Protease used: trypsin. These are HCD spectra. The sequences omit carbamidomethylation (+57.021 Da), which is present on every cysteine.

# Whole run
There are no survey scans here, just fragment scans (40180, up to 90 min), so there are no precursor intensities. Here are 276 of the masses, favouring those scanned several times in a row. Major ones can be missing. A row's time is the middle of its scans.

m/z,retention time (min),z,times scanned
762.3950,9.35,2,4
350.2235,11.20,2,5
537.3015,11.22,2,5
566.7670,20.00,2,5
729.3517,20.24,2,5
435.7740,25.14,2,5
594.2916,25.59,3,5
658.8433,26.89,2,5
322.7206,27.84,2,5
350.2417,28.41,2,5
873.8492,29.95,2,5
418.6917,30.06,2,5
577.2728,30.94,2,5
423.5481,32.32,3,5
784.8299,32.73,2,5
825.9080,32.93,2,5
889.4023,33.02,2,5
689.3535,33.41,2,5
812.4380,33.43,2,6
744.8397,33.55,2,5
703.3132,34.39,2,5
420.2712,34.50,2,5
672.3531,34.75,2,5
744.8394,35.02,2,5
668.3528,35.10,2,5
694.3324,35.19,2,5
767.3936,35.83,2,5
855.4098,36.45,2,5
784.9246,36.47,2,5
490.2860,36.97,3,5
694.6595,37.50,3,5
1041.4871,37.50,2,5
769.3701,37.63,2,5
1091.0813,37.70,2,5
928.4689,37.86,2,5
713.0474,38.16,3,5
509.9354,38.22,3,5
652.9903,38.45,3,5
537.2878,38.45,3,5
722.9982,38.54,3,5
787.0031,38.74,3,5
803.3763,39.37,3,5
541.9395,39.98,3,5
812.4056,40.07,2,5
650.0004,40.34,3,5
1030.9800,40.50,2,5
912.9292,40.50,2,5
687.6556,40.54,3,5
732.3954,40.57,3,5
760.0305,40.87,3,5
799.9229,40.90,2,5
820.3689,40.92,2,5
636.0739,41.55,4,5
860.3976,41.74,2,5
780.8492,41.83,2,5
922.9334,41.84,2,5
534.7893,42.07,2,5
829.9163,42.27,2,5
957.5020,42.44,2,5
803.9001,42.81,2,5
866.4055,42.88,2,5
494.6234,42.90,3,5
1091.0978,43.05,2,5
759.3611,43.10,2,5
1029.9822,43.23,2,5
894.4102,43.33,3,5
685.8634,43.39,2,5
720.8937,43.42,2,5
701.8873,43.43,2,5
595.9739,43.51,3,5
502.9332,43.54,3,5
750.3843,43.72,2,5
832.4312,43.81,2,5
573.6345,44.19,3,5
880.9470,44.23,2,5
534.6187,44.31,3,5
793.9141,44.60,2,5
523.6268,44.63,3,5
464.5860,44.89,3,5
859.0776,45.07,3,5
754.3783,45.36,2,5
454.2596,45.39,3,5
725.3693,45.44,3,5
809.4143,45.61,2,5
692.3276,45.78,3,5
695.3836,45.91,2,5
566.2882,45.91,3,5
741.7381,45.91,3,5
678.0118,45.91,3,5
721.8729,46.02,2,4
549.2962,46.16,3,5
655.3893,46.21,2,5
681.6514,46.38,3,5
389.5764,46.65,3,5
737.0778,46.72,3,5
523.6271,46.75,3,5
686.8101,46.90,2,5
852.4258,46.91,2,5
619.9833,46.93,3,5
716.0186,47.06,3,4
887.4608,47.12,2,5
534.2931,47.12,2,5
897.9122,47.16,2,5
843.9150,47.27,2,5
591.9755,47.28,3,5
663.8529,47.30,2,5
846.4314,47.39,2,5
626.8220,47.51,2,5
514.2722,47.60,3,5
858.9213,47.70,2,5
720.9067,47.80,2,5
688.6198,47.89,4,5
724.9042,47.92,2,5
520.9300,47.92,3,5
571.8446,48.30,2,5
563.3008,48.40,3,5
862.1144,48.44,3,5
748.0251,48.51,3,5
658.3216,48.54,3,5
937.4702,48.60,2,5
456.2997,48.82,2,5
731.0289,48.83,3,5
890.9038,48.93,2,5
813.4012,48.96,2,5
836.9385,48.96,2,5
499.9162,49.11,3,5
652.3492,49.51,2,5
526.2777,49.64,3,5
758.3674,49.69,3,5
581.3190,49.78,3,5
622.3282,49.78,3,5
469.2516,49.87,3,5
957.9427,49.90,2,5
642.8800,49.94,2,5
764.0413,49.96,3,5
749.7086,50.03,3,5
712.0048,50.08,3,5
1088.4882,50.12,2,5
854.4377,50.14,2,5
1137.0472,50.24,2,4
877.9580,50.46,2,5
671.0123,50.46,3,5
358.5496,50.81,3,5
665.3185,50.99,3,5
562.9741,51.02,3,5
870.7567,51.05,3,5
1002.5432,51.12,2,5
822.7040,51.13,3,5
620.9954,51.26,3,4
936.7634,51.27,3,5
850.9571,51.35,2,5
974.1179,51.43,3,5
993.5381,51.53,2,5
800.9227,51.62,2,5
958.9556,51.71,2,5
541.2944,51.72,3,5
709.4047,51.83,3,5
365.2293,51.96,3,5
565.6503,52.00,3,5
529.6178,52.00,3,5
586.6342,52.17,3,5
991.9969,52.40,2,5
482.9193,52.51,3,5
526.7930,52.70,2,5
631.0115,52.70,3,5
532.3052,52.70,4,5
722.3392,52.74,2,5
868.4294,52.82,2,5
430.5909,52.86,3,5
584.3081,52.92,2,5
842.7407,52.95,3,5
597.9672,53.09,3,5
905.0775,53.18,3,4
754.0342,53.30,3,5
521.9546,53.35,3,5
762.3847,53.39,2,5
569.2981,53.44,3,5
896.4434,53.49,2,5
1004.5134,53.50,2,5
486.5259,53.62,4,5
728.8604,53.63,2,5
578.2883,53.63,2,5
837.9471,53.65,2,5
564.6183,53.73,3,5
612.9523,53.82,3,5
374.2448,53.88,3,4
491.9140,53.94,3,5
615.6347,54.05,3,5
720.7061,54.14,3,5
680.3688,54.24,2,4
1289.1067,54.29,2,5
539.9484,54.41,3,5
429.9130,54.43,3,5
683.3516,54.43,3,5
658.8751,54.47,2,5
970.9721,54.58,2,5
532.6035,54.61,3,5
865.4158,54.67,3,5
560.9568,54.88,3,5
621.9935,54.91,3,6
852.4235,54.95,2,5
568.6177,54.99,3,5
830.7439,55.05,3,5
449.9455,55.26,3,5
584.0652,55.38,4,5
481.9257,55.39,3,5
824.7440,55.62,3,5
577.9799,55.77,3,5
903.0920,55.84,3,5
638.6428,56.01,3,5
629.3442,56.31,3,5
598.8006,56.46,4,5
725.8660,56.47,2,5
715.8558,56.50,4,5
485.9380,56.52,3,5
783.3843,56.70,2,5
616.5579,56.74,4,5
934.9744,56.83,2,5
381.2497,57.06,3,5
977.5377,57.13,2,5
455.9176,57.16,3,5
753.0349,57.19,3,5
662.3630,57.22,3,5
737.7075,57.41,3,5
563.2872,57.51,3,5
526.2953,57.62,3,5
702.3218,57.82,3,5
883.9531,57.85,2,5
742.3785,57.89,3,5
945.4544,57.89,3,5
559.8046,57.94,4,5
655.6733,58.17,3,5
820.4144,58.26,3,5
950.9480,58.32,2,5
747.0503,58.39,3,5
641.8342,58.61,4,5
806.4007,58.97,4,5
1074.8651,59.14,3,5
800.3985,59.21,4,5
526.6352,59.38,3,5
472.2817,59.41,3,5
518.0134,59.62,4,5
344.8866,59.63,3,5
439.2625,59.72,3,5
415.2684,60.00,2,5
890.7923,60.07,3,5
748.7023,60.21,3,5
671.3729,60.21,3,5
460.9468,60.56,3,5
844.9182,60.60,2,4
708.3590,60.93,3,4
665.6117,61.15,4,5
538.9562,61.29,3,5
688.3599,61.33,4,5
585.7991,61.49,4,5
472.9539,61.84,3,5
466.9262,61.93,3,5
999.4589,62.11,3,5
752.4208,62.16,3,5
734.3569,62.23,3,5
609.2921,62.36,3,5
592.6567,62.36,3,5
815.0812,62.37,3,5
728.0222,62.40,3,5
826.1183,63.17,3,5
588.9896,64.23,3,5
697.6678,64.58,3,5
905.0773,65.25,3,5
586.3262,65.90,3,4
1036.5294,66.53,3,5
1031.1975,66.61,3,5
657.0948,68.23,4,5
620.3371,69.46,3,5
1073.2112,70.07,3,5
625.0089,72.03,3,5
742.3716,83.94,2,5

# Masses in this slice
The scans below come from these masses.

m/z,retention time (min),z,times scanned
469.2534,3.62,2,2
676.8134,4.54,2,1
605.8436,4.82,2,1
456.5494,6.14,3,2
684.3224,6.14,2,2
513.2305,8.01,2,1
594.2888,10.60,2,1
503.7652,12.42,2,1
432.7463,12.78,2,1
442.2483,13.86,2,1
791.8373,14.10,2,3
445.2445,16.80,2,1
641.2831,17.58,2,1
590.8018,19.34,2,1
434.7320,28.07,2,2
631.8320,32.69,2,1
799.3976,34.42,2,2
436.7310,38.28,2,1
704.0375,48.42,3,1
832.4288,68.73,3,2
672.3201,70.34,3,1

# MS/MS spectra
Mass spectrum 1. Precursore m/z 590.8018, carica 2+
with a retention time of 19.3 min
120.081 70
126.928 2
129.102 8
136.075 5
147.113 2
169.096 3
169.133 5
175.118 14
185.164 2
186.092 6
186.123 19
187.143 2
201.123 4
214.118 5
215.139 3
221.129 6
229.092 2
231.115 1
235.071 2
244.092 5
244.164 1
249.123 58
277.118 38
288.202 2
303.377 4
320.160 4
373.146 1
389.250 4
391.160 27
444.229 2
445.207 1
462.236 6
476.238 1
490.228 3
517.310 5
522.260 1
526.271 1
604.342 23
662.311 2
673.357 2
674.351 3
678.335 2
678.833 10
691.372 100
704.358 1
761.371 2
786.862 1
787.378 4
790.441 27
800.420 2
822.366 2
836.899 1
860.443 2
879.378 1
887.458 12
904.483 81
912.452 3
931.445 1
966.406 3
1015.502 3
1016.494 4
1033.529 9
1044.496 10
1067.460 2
Likeliest peptide: FENVSSQTLR, probability 99%
Identified fragments: 120.081 (immonium F), 175.118 (y1+), 186.123 (internal NV-CO), 187.143 (internal TL-CO), 214.118 (internal NV), 215.139 (internal TL), 244.092 (internal EN), 249.123 (a2+), 277.118 (b2+), 288.202 (y2+), 373.146 (b3-H2O+), 389.250 (y3+), 391.160 (b3+), 444.229 (y8-NH3++), 462.236 (a4+), 490.228 (b4+), 517.310 (y4+), 604.342 (y5+), 673.357 (y6-H2O+), 674.351 (y6-NH3+), 691.372 (y6+), 790.441 (y7+), 887.458 (y8-NH3+), 904.483 (y8+), 1016.494 (y9-NH3+), 1033.529 (y9+)

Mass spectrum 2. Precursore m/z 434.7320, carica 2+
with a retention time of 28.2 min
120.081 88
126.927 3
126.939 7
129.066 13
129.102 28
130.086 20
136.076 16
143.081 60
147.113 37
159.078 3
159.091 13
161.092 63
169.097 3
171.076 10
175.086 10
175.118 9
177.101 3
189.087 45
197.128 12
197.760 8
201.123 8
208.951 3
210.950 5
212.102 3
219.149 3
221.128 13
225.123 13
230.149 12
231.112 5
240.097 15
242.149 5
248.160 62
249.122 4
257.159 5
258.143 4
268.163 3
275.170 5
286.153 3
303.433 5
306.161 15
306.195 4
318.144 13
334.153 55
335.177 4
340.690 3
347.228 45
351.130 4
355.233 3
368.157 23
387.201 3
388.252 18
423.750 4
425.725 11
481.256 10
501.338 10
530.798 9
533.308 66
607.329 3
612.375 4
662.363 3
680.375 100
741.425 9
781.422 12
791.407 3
Likeliest peptide: STFWVTK, probability 99%
Identified fragments: 120.081 (immonium F), 129.102 (y1-H2O+), 130.086 (y1-NH3+), 147.113 (y1+), 159.091 (immonium W), 161.092 (a2+), 171.076 (b2-H2O+), 189.087 (b2+), 201.123 (internal VT), 221.128 (internal TF-CO), 230.149 (y2-H2O+), 231.112 (internal TF-H2O), 248.160 (y2+), 249.122 (internal TF), 286.153 (internal WV), 306.161 (internal FW-CO), 318.144 (b3-H2O+), 334.153 (internal FW), 340.690 (y5++), 347.228 (y3+), 387.201 (internal WVT), 425.725 (precursor-H2O++), 533.308 (y4+), 662.363 (y5-H2O+), 680.375 (y5+), 781.422 (y6+)

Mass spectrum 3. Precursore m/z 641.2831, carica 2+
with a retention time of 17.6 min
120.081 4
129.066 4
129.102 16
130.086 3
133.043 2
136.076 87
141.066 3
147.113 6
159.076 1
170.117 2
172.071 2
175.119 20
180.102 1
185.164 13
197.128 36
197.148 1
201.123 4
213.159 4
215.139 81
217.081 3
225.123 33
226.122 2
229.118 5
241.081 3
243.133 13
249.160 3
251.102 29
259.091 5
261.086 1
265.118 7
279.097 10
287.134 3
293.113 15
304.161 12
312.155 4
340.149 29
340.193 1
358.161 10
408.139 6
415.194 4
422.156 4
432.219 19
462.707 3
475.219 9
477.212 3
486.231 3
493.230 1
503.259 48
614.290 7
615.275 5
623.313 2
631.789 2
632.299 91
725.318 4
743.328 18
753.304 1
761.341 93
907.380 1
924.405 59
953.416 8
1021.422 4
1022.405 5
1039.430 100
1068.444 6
Likeliest peptide: ELDYEEAQER, probability 99%
Identified fragments: 136.076 (immonium Y), 175.119 (y1+), 201.123 (internal LD-CO), 215.139 (a2+), 225.123 (b2-H2O+), 229.118 (internal LD), 241.081 (internal EE-H2O), 243.133 (b2+), 251.102 (internal DY-CO), 259.091 (internal EE), 265.118 (internal YE-CO), 279.097 (internal DY), 287.134 (y2-NH3+), 293.113 (internal YE), 304.161 (y2+), 340.149 (b3-H2O+), 358.161 (b3+), 408.139 (internal DYE), 415.194 (y3-NH3+), 422.156 (internal YEE), 432.219 (y3+), 462.707 (y7++), 486.231 (y4-NH3+), 503.259 (y4+), 614.290 (y5-H2O+), 615.275 (y5-NH3+), 632.299 (y5+), 743.328 (y6-H2O+), 761.341 (y6+), 907.380 (y7-NH3+), 924.405 (y7+), 1021.422 (y8-H2O+), 1022.405 (y8-NH3+), 1039.430 (y8+)

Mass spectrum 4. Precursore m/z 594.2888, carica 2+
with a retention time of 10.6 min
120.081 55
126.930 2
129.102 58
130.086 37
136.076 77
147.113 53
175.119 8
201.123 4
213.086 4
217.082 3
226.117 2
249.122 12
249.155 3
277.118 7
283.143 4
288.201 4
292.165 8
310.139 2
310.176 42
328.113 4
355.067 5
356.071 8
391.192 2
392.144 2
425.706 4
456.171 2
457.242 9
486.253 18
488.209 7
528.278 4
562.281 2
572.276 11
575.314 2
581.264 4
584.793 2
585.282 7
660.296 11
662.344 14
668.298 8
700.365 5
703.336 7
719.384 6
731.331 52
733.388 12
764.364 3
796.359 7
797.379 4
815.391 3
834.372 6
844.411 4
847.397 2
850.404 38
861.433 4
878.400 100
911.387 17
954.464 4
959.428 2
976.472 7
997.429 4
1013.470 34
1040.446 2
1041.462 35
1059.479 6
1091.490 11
Likeliest peptide: TDRDTAAFYK, probability 99%
Identified fragments: 120.081 (immonium F), 129.102 (y1-H2O+), 130.086 (y1-NH3+), 136.076 (immonium Y), 147.113 (y1+), 217.082 (b2+), 292.165 (y2-H2O+), 310.176 (y2+), 457.242 (y3+), 486.253 (y8++), 488.209 (b4+), 528.278 (y4+), 585.282 (precursor-H2O++), 660.296 (b6+), 700.365 (y6+), 703.336 (a7+), 731.331 (b7+), 797.379 (y7-H2O+), 815.391 (y7+), 850.404 (a8+), 878.400 (b8+), 954.464 (y8-NH3+), 1013.470 (a9+), 1041.462 (b9+)

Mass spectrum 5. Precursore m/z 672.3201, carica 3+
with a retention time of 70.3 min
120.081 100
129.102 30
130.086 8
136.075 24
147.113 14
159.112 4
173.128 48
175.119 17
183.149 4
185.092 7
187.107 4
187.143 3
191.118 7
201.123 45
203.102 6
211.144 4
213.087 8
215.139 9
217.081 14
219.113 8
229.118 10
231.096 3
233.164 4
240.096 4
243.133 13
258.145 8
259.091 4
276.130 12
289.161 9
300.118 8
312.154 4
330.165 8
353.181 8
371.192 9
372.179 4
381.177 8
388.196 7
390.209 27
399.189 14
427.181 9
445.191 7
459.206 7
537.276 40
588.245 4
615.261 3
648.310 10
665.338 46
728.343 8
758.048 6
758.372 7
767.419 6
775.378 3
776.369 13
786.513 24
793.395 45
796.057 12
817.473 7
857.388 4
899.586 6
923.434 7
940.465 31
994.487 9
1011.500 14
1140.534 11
Likeliest peptide: ETSVSELEEAFQQFTNR, probability 99%
Identified fragments: 120.081 (immonium F), 159.112 (internal SV-CO), 175.119 (y1+), 187.107 (internal SV), 191.118 (internal AF-CO), 203.102 (a2+), 213.087 (b2-H2O+), 215.139 (internal EL-CO), 217.081 (internal SE), 219.113 (internal AF), 231.096 (b2+), 243.133 (internal EL), 259.091 (internal EE), 289.161 (y2+), 300.118 (b3-H2O+), 312.154 (internal SEL-H2O), 330.165 (internal SEL), 372.179 (internal ELE), 388.196 (y6-H2O++), 390.209 (y3+), 399.189 (b4-H2O+), 459.206 (internal SELE), 537.276 (y4+), 615.261 (b6-H2O+), 648.310 (y5-NH3+), 665.338 (y5+), 728.343 (b7-H2O+), 775.378 (y6-H2O+), 776.369 (y6-NH3+), 793.395 (y6+), 857.388 (b8-H2O+), 923.434 (y7-NH3+), 940.465 (y7+), 1011.500 (y8+), 1140.534 (y9+)

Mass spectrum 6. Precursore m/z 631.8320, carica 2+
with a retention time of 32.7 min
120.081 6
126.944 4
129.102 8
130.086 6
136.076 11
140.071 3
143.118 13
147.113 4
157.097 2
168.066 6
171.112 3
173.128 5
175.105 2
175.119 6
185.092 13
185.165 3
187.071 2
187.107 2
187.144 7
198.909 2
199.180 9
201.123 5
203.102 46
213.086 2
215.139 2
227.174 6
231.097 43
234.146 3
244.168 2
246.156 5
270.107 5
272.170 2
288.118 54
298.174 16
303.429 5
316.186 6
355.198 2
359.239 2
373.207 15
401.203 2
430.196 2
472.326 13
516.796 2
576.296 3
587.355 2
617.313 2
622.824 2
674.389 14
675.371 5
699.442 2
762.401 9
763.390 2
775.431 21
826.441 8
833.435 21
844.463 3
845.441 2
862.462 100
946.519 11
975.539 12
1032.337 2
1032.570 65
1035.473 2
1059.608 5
Likeliest peptide: TEGISTSDLIAR, probability 99%
Identified fragments: 143.118 (internal GI-CO), 171.112 (internal GI), 173.128 (internal IS-CO), 175.119 (y1+), 187.071 (internal EG), 199.180 (internal LI-CO), 201.123 (internal IS), 203.102 (a2+), 213.086 (b2-H2O+), 227.174 (internal LI), 231.097 (b2+), 246.156 (y2+), 270.107 (b3-H2O+), 288.118 (b3+), 359.239 (y3+), 373.207 (a4+), 401.203 (b4+), 472.326 (y4+), 587.355 (y5+), 622.824 (precursor-H2O++), 674.389 (y6+), 775.431 (y7+), 845.441 (y8-NH3+), 862.462 (y8+), 975.539 (y9+), 1032.570 (y10+)

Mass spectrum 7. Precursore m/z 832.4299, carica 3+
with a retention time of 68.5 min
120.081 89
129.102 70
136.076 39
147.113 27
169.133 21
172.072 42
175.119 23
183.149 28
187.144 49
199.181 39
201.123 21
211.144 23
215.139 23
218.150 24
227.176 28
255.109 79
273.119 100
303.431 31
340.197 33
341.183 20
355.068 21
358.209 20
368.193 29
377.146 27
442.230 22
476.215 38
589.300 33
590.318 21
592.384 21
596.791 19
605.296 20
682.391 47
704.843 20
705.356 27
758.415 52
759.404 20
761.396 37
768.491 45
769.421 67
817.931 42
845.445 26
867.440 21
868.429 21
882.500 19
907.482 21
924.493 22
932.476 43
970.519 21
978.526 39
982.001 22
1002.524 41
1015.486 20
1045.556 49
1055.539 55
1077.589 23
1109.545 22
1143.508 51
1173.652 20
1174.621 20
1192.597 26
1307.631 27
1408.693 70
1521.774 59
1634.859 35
Likeliest peptide: GNTIFDNVIITDDVAEADKFVAK, probability 99%
Identified fragments: 120.081 (immonium F), 129.102 (y1-H2O+), 147.113 (y1+), 172.072 (b2+), 187.144 (internal TI-CO), 199.181 (internal II-CO), 201.123 (y2-NH3+), 215.139 (internal TI), 218.150 (y2+), 227.176 (internal II), 255.109 (b3-H2O+), 273.119 (b3+), 368.193 (b4-H2O+), 377.146 (internal FDN), 442.230 (internal DNVI), 476.215 (internal FDNV), 592.384 (y5+), 704.843 (y13++), 761.396 (y14++), 817.931 (y15++), 907.482 (y8+), 924.493 (y17++), 978.526 (y9+), 982.001 (y18++), 1055.539 (y19++), 1077.589 (y10+), 1174.621 (y11-H2O+), 1307.631 (y12+), 1408.693 (y13+), 1521.774 (y14+), 1634.859 (y15+)

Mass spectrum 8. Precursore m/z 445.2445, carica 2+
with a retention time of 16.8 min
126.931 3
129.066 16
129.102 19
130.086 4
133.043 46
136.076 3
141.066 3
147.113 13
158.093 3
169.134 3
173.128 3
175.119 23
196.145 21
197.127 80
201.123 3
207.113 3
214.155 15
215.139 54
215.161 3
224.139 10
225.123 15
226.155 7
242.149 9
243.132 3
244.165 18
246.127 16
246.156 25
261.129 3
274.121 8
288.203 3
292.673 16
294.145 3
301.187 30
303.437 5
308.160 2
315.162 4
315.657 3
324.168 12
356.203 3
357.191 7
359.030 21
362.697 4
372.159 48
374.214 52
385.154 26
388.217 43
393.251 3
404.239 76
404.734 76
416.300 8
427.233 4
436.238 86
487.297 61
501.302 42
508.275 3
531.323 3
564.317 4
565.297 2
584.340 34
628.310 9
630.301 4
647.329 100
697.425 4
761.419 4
Likeliest peptide: QLM(ox)LSGPK, probability 99%
Identified fragments: 129.102 (y1-H2O+), 130.086 (y1-NH3+), 147.113 (y1+), 214.155 (a2+), 224.139 (b2-H2O+), 225.123 (b2-NH3+), 226.155 (y2-H2O+), 242.149 (b2+), 244.165 (y2+), 301.187 (y3+), 372.159 (b3-NH3+), 388.217 (y4+), 436.238 (precursor-H2O++), 501.302 (y5+), 584.340 (y6-CH4SO+), 628.310 (b6-H2O+), 697.425 (y7-CH4SO+), 761.419 (y7+)

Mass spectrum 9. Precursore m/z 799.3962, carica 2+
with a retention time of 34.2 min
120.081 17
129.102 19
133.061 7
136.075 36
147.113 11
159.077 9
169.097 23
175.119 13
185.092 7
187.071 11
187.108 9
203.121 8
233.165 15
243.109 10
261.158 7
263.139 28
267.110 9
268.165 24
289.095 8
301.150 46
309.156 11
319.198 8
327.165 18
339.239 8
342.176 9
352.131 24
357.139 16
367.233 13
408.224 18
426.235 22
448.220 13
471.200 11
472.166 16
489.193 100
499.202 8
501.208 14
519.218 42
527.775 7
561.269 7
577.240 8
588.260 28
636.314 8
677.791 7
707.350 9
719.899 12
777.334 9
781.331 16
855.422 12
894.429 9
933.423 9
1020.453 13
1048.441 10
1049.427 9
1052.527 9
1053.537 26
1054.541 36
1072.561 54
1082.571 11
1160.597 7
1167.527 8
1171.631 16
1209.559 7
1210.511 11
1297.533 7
Likeliest peptide: FLQDTVEEM(ox)AVTAK, probability 90%
Identified fragments: 120.081 (immonium F), 129.102 (y1-H2O+), 147.113 (y1+), 233.165 (a2+), 261.158 (b2+), 319.198 (y3+), 588.260 (b5-NH3+), 894.429 (y8+), 1209.559 (y11+)

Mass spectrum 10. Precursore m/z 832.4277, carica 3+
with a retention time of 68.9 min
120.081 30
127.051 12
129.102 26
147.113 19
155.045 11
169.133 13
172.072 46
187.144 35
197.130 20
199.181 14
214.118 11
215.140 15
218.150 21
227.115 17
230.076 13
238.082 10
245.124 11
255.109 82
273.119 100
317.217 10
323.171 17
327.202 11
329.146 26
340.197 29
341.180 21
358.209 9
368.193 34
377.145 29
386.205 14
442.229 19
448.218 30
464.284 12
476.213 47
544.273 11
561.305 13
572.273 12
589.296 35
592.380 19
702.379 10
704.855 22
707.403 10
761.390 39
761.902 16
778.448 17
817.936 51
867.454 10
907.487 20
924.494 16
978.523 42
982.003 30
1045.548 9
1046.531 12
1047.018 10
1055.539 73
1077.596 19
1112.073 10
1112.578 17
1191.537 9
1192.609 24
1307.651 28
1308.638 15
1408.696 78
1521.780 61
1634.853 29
The same precursor as scan 7 and at about the same time. Recurring here: that scan's y13++, y14+, y14++, y15+, y15++, y17++, y18++ and y19++.
Likeliest peptide: GNTIFDNVIITDDVAEADKFVAK, probability 99%
Identified fragments: 120.081 (immonium F), 129.102 (y1-H2O+), 147.113 (y1+), 155.045 (b2-NH3+), 172.072 (b2+), 187.144 (internal TI-CO), 197.130 (internal TI-H2O), 214.118 (internal NV), 215.140 (internal TI), 218.150 (y2+), 230.076 (internal DN), 245.124 (a3+), 255.109 (b3-H2O+), 273.119 (b3+), 317.217 (y3+), 327.202 (internal NVI), 329.146 (internal DNV), 358.209 (a4+), 368.193 (b4-H2O+), 377.145 (internal FDN), 386.205 (b4+), 442.229 (internal DNVI), 464.284 (y4+), 476.213 (internal FDNV), 592.380 (y5+), 704.855 (y13++), 707.403 (y6+), 761.390 (y14++), 778.448 (y7+), 817.936 (y15++), 867.454 (y16++), 907.487 (y8+), 924.494 (y17++), 978.523 (y9+), 982.003 (y18++), 1046.531 (y19-H2O++), 1047.018 (y19-NH3++), 1055.539 (y19++), 1077.596 (y10+), 1112.073 (y20++), 1112.578 (y20++ isotope), 1192.609 (y11+), 1307.651 (y12+), 1408.696 (y13+), 1521.780 (y14+), 1634.853 (y15+)

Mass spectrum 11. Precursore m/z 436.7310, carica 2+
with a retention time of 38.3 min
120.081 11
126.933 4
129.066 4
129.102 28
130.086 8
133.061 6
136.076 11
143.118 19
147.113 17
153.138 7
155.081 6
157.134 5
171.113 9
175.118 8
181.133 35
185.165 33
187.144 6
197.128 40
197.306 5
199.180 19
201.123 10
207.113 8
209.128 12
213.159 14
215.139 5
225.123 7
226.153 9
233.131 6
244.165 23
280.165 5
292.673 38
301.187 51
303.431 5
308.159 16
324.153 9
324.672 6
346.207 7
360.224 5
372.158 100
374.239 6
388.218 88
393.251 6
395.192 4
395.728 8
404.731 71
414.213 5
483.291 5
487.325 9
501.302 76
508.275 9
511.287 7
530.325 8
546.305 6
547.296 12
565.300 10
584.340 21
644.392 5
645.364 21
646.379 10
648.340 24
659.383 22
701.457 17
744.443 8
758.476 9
Compared with scan 8, the neutral mass is about 17.03 Da lighter. The peaks in common include scan 8's y1+, y2+, y3+, y4+ and y5+. Shifted by that mass: that scan's b2+ to 225.123.
Likeliest peptide: (pyro)-QLM(ox)LSGPK, probability 99%
Identified fragments: 129.102 (y1-H2O+), 130.086 (y1-NH3+), 147.113 (y1+), 155.081 (internal GP), 197.128 (a2+), 201.123 (internal LS), 207.113 (b2-H2O+), 225.123 (b2+), 226.153 (y2-H2O+), 244.165 (y2+), 292.673 (y6-CH4SO++), 301.187 (y3+), 308.159 (b3-CH4SO+), 324.672 (y6++), 372.158 (b3+), 388.218 (y4+), 404.731 (precursor-CH4SO++), 483.291 (y5-H2O+), 501.302 (y5+), 508.275 (b5-CH4SO+), 565.300 (b6-CH4SO+), 584.340 (y6-CH4SO+), 648.340 (y6+)

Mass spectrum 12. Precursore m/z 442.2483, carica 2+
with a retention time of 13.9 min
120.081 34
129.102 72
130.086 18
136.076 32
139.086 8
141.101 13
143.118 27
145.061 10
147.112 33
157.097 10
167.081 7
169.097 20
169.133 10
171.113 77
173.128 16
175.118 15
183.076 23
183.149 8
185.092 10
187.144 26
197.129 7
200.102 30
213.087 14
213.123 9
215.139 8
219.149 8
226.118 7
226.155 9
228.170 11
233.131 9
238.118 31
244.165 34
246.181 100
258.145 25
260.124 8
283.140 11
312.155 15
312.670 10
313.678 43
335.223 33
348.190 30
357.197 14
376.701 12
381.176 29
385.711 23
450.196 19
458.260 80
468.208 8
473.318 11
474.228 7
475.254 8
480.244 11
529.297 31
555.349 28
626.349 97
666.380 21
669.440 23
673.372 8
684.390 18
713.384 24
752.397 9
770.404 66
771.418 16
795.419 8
Likeliest peptide: LGSPAPDVK, probability 99%
Identified fragments: 129.102 (y1-H2O+), 130.086 (y1-NH3+), 141.101 (internal PA-CO), 143.118 (a2+), 145.061 (internal GS), 147.112 (y1+), 157.097 (internal SP-CO), 167.081 (internal SP-H2O), 169.097 (internal PA), 171.113 (b2+), 185.092 (internal SP), 213.087 (internal PD), 228.170 (y2-H2O+), 246.181 (y2+), 258.145 (b3+), 312.155 (internal PDV), 313.678 (y6++), 348.190 (y7-H2O++), 357.197 (y7++), 376.701 (y8-H2O++), 381.176 (internal PAPD), 458.260 (y4+), 480.244 (internal PAPDV), 529.297 (y5+), 626.349 (y6+), 713.384 (y7+), 752.397 (y8-H2O+), 770.404 (y8+)

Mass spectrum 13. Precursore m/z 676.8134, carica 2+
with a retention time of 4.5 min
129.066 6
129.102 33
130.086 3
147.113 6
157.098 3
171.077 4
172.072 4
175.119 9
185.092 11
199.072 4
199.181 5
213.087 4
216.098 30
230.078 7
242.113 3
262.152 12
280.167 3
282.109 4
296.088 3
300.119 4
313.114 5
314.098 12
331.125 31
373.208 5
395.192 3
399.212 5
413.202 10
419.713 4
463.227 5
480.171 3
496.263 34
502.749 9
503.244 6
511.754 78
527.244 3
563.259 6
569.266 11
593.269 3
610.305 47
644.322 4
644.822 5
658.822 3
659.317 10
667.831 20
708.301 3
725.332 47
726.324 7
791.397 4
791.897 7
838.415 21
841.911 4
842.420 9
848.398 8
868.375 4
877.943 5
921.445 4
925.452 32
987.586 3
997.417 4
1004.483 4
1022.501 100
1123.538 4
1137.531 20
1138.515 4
Likeliest peptide: TNDPSIDNPHSR, probability 99%
Identified fragments: 157.098 (internal PS-CO), 175.119 (y1+), 185.092 (internal PS), 199.072 (b2-NH3+), 213.087 (internal DP), 216.098 (b2+), 230.078 (internal ND), 262.152 (y2+), 282.109 (internal DPS-H2O), 300.119 (internal DPS), 313.114 (b3-H2O+), 314.098 (b3-NH3+), 331.125 (b3+), 399.212 (y3+), 413.202 (internal DPSI), 419.713 (y7++), 463.227 (y8++), 496.263 (y4+), 502.749 (y9-H2O++), 503.244 (y9-NH3++), 511.754 (y9++), 527.244 (internal PSIDN), 569.266 (y10++), 610.305 (y5+), 708.301 (y6-NH3+), 725.332 (y6+), 838.415 (y7+), 925.452 (y8+), 1004.483 (y9-H2O+), 1022.501 (y9+), 1137.531 (y10+)

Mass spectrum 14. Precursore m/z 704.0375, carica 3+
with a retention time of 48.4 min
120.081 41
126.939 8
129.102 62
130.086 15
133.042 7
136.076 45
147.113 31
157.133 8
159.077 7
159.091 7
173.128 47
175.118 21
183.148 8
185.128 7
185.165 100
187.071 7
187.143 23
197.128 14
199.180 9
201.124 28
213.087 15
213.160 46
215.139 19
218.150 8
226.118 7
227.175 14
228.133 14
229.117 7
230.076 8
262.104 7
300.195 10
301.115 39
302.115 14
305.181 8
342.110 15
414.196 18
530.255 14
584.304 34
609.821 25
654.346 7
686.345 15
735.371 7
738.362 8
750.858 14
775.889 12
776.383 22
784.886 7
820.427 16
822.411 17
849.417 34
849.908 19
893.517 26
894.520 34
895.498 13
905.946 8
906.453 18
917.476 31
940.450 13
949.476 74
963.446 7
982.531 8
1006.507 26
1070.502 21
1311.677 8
Likeliest peptide: VLSLEQEKITM(ox)SSELTSAK, probability 99%
Identified fragments: 129.102 (y1-H2O+), 130.086 (y1-NH3+), 147.113 (y1+), 185.165 (a2+), 201.124 (y2-NH3+), 213.160 (b2+), 218.150 (y2+), 300.195 (b3+), 305.181 (y3+), 775.889 (y14-H2O++), 776.383 (y14-NH3++), 784.886 (y14++), 822.411 (y8+), 849.417 (y15++), 905.946 (y16++), 917.476 (y17-CH4SO++), 949.476 (y17++), 1006.507 (y10-CH4SO+), 1070.502 (y10+), 1311.677 (y12+)

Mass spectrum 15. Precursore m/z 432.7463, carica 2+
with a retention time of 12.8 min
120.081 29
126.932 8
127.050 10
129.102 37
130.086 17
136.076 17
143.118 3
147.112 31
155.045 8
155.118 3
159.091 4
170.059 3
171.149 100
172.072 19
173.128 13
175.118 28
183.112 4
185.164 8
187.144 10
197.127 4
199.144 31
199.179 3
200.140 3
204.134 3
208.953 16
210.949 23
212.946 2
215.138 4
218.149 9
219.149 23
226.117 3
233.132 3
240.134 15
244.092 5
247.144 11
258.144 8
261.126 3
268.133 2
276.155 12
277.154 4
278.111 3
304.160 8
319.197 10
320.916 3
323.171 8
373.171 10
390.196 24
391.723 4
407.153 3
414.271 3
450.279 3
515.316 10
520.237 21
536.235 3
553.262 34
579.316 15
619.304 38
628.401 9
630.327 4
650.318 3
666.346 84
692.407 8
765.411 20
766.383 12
Likeliest peptide: VVIYNEK, probability 98%
Identified fragments: 129.102 (y1-H2O+), 130.086 (y1-NH3+), 136.076 (immonium Y), 147.112 (y1+), 171.149 (a2+), 199.144 (b2+), 244.092 (internal NE), 258.144 (y2-H2O+), 268.133 (y4-H2O++), 276.155 (y2+), 277.154 (internal IY), 278.111 (internal YN), 373.171 (y3-NH3+), 390.196 (y3+), 407.153 (internal YNE), 520.237 (internal IYNE), 536.235 (y4-NH3+), 553.262 (y4+), 666.346 (y5+), 765.411 (y6+)

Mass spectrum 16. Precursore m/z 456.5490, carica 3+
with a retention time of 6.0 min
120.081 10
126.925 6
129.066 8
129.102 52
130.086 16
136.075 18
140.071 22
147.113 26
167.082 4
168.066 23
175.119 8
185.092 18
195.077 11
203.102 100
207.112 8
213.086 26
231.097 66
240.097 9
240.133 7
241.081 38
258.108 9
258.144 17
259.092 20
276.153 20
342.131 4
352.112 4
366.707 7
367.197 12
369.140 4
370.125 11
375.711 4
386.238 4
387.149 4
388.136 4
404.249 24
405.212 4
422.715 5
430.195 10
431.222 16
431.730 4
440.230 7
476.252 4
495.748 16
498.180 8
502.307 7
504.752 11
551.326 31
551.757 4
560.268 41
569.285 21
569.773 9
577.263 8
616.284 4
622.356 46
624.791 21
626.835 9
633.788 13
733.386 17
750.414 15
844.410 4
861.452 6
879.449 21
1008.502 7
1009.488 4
Likeliest peptide: TEEEEQAFKEK, probability 99%
Identified fragments: 120.081 (immonium F), 129.102 (y1-H2O+), 130.086 (y1-NH3+), 147.113 (y1+), 203.102 (a2+), 213.086 (b2-H2O+), 231.097 (b2+), 240.097 (internal EQ-H2O), 241.081 (internal EE-H2O), 258.108 (internal EQ), 258.144 (y2-H2O+), 259.092 (internal EE), 276.153 (y2+), 342.131 (b3-H2O+), 366.707 (y6-H2O++), 367.197 (y6-NH3++), 369.140 (internal EEQ-H2O), 370.125 (internal EEE-H2O), 375.711 (y6++), 386.238 (y3-H2O+), 387.149 (internal EEQ), 388.136 (internal EEE), 404.249 (y3+), 405.212 (internal FKE), 431.222 (y7-H2O++), 440.230 (y7++), 476.252 (internal AFKE), 495.748 (y8-H2O++), 504.752 (y8++), 551.326 (y4+), 560.268 (y9-H2O++), 622.356 (y5+), 624.791 (y10-H2O++), 633.788 (y10++), 733.386 (y6-NH3+), 750.414 (y6+), 861.452 (y7-H2O+), 879.449 (y7+), 1008.502 (y8+)

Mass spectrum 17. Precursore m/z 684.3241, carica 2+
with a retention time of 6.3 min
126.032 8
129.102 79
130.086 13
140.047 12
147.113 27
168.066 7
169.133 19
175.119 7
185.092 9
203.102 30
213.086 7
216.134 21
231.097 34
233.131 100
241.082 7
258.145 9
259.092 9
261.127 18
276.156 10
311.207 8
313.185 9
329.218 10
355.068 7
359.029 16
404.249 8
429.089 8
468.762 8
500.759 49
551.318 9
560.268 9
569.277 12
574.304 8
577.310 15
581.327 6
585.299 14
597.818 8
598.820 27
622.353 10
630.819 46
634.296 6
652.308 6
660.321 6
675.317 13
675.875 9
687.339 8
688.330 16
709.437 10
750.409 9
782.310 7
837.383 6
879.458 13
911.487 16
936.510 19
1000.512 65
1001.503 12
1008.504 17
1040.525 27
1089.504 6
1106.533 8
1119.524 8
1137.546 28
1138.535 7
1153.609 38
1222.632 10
The same neutral mass as scan 16, at another charge and at about the same time. The peaks in common include scan 16's y1+, y2+, y3+, y4+, y5+, y6+, y7+ and y8+.
Likeliest peptide: TEEEEQAFKEK, probability 90%
Identified fragments: 129.102 (y1-H2O+), 130.086 (y1-NH3+), 147.113 (y1+), 203.102 (a2+), 213.086 (b2-H2O+), 231.097 (b2+), 258.145 (y2-H2O+), 276.156 (y2+), 404.249 (y3+), 551.318 (y4+), 560.268 (y9-H2O++), 569.277 (y9++), 622.353 (y5+), 675.317 (precursor-H2O++), 750.409 (y6+), 879.458 (y7+), 1008.504 (y8+), 1119.524 (y9-H2O+), 1137.546 (y9+)

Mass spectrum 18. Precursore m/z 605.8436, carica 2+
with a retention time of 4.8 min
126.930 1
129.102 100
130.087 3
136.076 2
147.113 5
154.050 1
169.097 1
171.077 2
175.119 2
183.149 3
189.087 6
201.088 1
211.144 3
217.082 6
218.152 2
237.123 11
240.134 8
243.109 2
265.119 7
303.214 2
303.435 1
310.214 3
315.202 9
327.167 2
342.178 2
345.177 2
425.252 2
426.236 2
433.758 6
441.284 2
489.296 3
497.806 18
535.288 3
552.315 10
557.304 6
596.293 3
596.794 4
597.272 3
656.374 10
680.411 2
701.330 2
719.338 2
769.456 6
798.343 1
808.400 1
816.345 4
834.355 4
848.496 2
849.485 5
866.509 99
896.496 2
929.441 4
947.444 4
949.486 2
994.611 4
Likeliest peptide: unassigned

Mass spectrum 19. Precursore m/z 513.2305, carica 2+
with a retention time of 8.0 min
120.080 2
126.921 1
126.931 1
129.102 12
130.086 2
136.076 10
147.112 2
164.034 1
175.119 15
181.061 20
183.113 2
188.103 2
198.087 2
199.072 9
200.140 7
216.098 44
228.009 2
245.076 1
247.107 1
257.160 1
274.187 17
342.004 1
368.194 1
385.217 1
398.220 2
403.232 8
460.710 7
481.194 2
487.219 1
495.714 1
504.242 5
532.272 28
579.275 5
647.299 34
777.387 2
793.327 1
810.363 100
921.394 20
Likeliest peptide: SQYDEEVR, probability 99%
Identified fragments: 136.076 (immonium Y), 175.119 (y1+), 188.103 (a2+), 198.087 (b2-H2O+), 199.072 (b2-NH3+), 216.098 (b2+), 245.076 (internal DE), 257.160 (y2-NH3+), 274.187 (y2+), 385.217 (y3-H2O+), 403.232 (y3+), 460.710 (y7-H2O++), 532.272 (y4+), 647.299 (y5+), 810.363 (y6+), 921.394 (y7-NH3+)

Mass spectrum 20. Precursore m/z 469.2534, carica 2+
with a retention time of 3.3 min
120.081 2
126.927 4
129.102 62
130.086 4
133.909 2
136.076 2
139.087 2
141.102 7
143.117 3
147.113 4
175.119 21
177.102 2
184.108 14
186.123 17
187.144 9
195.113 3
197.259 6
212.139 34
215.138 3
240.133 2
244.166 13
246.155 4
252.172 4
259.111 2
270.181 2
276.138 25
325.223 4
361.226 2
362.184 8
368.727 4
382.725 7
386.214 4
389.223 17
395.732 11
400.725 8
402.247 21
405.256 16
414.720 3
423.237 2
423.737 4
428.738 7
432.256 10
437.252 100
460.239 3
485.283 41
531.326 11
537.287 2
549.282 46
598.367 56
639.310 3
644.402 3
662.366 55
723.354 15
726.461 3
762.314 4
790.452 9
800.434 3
Likeliest peptide: M(ox)KIM(ox)GVAR, probability 85%
Identified fragments: 175.119 (y1+), 212.139 (b2-CH4SO+), 246.155 (y2+), 259.111 (b2-NH3+), 276.138 (b2+), 325.223 (b3-CH4SO+), 361.226 (a3+), 389.223 (b3+), 395.732 (y7++), 402.247 (y4+), 437.252 (precursor-CH4SO++), 485.283 (y5-CH4SO+), 549.282 (y5+), 598.367 (y6-CH4SO+), 662.366 (y6+), 726.461 (y7-CH4SO+), 790.452 (y7+)

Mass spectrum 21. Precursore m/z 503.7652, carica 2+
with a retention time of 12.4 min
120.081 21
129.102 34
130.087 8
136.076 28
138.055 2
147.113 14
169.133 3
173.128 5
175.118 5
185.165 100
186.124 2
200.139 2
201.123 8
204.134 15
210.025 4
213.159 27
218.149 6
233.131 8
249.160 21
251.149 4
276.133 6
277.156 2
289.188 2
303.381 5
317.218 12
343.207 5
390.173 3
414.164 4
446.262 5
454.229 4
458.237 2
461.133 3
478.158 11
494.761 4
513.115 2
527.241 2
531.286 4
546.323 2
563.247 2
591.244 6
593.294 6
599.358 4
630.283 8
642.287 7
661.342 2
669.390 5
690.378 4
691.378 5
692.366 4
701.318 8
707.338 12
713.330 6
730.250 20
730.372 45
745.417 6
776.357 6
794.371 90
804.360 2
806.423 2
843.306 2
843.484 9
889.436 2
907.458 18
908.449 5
Likeliest peptide: VLSNM(ox)EIGK, probability 99%
Identified fragments: 129.102 (y1-H2O+), 130.087 (y1-NH3+), 147.113 (y1+), 173.128 (internal LS-CO), 185.165 (a2+), 186.124 (y2-H2O+), 201.123 (internal LS), 204.134 (y2+), 213.159 (b2+), 317.218 (y3+), 446.262 (y4+), 454.229 (y8++), 478.158 (internal SNM(ox)E), 494.761 (precursor-H2O++), 593.294 (y5+), 707.338 (y6+), 730.372 (y7-CH4SO+), 776.357 (y7-H2O+), 794.371 (y7+), 889.436 (y8-H2O+), 907.458 (y8+)
Looks chimeric with: KAEIGVAM(ox)GSGTAVAK, charge 3, m/z 502.60; its peaks: 200.139 (b2+), 218.149 (y2+), 546.323 (y6+), 669.390 (b7+), 690.378 (y8+), 908.449 (y10+)

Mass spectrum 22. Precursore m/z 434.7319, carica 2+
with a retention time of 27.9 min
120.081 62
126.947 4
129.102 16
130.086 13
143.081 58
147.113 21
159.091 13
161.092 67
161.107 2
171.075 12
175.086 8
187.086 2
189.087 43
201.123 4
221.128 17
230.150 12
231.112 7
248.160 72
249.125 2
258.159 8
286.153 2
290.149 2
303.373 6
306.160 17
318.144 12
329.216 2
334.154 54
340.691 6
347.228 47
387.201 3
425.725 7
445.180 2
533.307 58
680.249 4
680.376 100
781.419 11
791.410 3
The same precursor as scan 2 and at about the same time. Shared peaks include that scan's b2+, y1+, y2+, y3+, y4+, y5+, y5++ and y6+.
Likeliest peptide: STFWVTK, probability 99%
Identified fragments: 120.081 (immonium F), 129.102 (y1-H2O+), 130.086 (y1-NH3+), 147.113 (y1+), 159.091 (immonium W), 161.092 (a2+), 171.075 (b2-H2O+), 189.087 (b2+), 201.123 (internal VT), 221.128 (internal TF-CO), 230.150 (y2-H2O+), 231.112 (internal TF-H2O), 248.160 (y2+), 249.125 (internal TF), 258.159 (internal WV-CO), 286.153 (internal WV), 306.160 (internal FW-CO), 318.144 (b3-H2O+), 329.216 (y3-H2O+), 334.154 (internal FW), 340.691 (y5++), 347.228 (y3+), 387.201 (internal WVT), 425.725 (precursor-H2O++), 533.307 (y4+), 680.376 (y5+), 781.419 (y6+)

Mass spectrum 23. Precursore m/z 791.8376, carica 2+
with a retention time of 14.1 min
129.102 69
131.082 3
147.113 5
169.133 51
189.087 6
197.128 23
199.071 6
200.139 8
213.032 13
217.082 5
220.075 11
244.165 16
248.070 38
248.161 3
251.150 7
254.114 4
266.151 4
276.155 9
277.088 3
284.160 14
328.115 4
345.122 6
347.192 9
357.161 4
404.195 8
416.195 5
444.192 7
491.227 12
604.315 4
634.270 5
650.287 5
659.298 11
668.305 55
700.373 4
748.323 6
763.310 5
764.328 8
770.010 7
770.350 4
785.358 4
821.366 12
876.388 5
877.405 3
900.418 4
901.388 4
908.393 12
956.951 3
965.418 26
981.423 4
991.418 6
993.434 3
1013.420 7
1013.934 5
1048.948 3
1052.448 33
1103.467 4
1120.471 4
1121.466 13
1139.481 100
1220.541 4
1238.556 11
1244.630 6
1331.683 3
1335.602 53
Likeliest peptide: SCPVSSGSGCISCPK, probability 99%
Identified fragments: 129.102 (y1-H2O+), 147.113 (y1+), 169.133 (internal PV-CO), 197.128 (internal PV), 220.075 (a2+), 244.165 (y2+), 248.070 (b2+), 266.151 (internal PVS-H2O), 284.160 (internal PVS), 345.122 (b3+), 357.161 (internal CPV), 404.195 (y3+), 416.195 (a4+), 444.192 (b4+), 491.227 (y4+), 604.315 (y5+), 659.298 (y13-H2O++), 668.305 (y13++), 748.323 (y14++), 821.366 (y7+), 908.393 (y8+), 965.418 (y9+), 1052.448 (y10+), 1121.466 (y11-H2O+), 1139.481 (y11+), 1220.541 (y12-H2O+), 1238.556 (y12+), 1335.602 (y13+)

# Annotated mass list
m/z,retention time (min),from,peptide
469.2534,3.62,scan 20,M(ox)KIM(ox)GVAR
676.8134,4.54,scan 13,TNDPSIDNPHSR
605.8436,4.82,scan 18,unassigned
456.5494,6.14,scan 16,TEEEEQAFKEK
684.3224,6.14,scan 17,TEEEEQAFKEK
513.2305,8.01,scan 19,SQYDEEVR
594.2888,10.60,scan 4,TDRDTAAFYK
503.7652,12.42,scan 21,VLSNM(ox)EIGK
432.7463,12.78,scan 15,VVIYNEK
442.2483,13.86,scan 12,LGSPAPDVK
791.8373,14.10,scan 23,SCPVSSGSGCISCPK
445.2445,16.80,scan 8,QLM(ox)LSGPK
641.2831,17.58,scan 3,ELDYEEAQER
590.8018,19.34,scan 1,FENVSSQTLR
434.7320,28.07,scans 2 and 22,STFWVTK
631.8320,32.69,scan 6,TEGISTSDLIAR
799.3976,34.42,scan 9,FLQDTVEEM(ox)AVTAK
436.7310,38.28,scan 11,(pyro)-QLM(ox)LSGPK
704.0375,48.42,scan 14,VLSLEQEKITM(ox)SSELTSAK
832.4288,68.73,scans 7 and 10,GNTIFDNVIITDDVAEADKFVAK
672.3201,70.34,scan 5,ETSVSELEEAFQQFTNR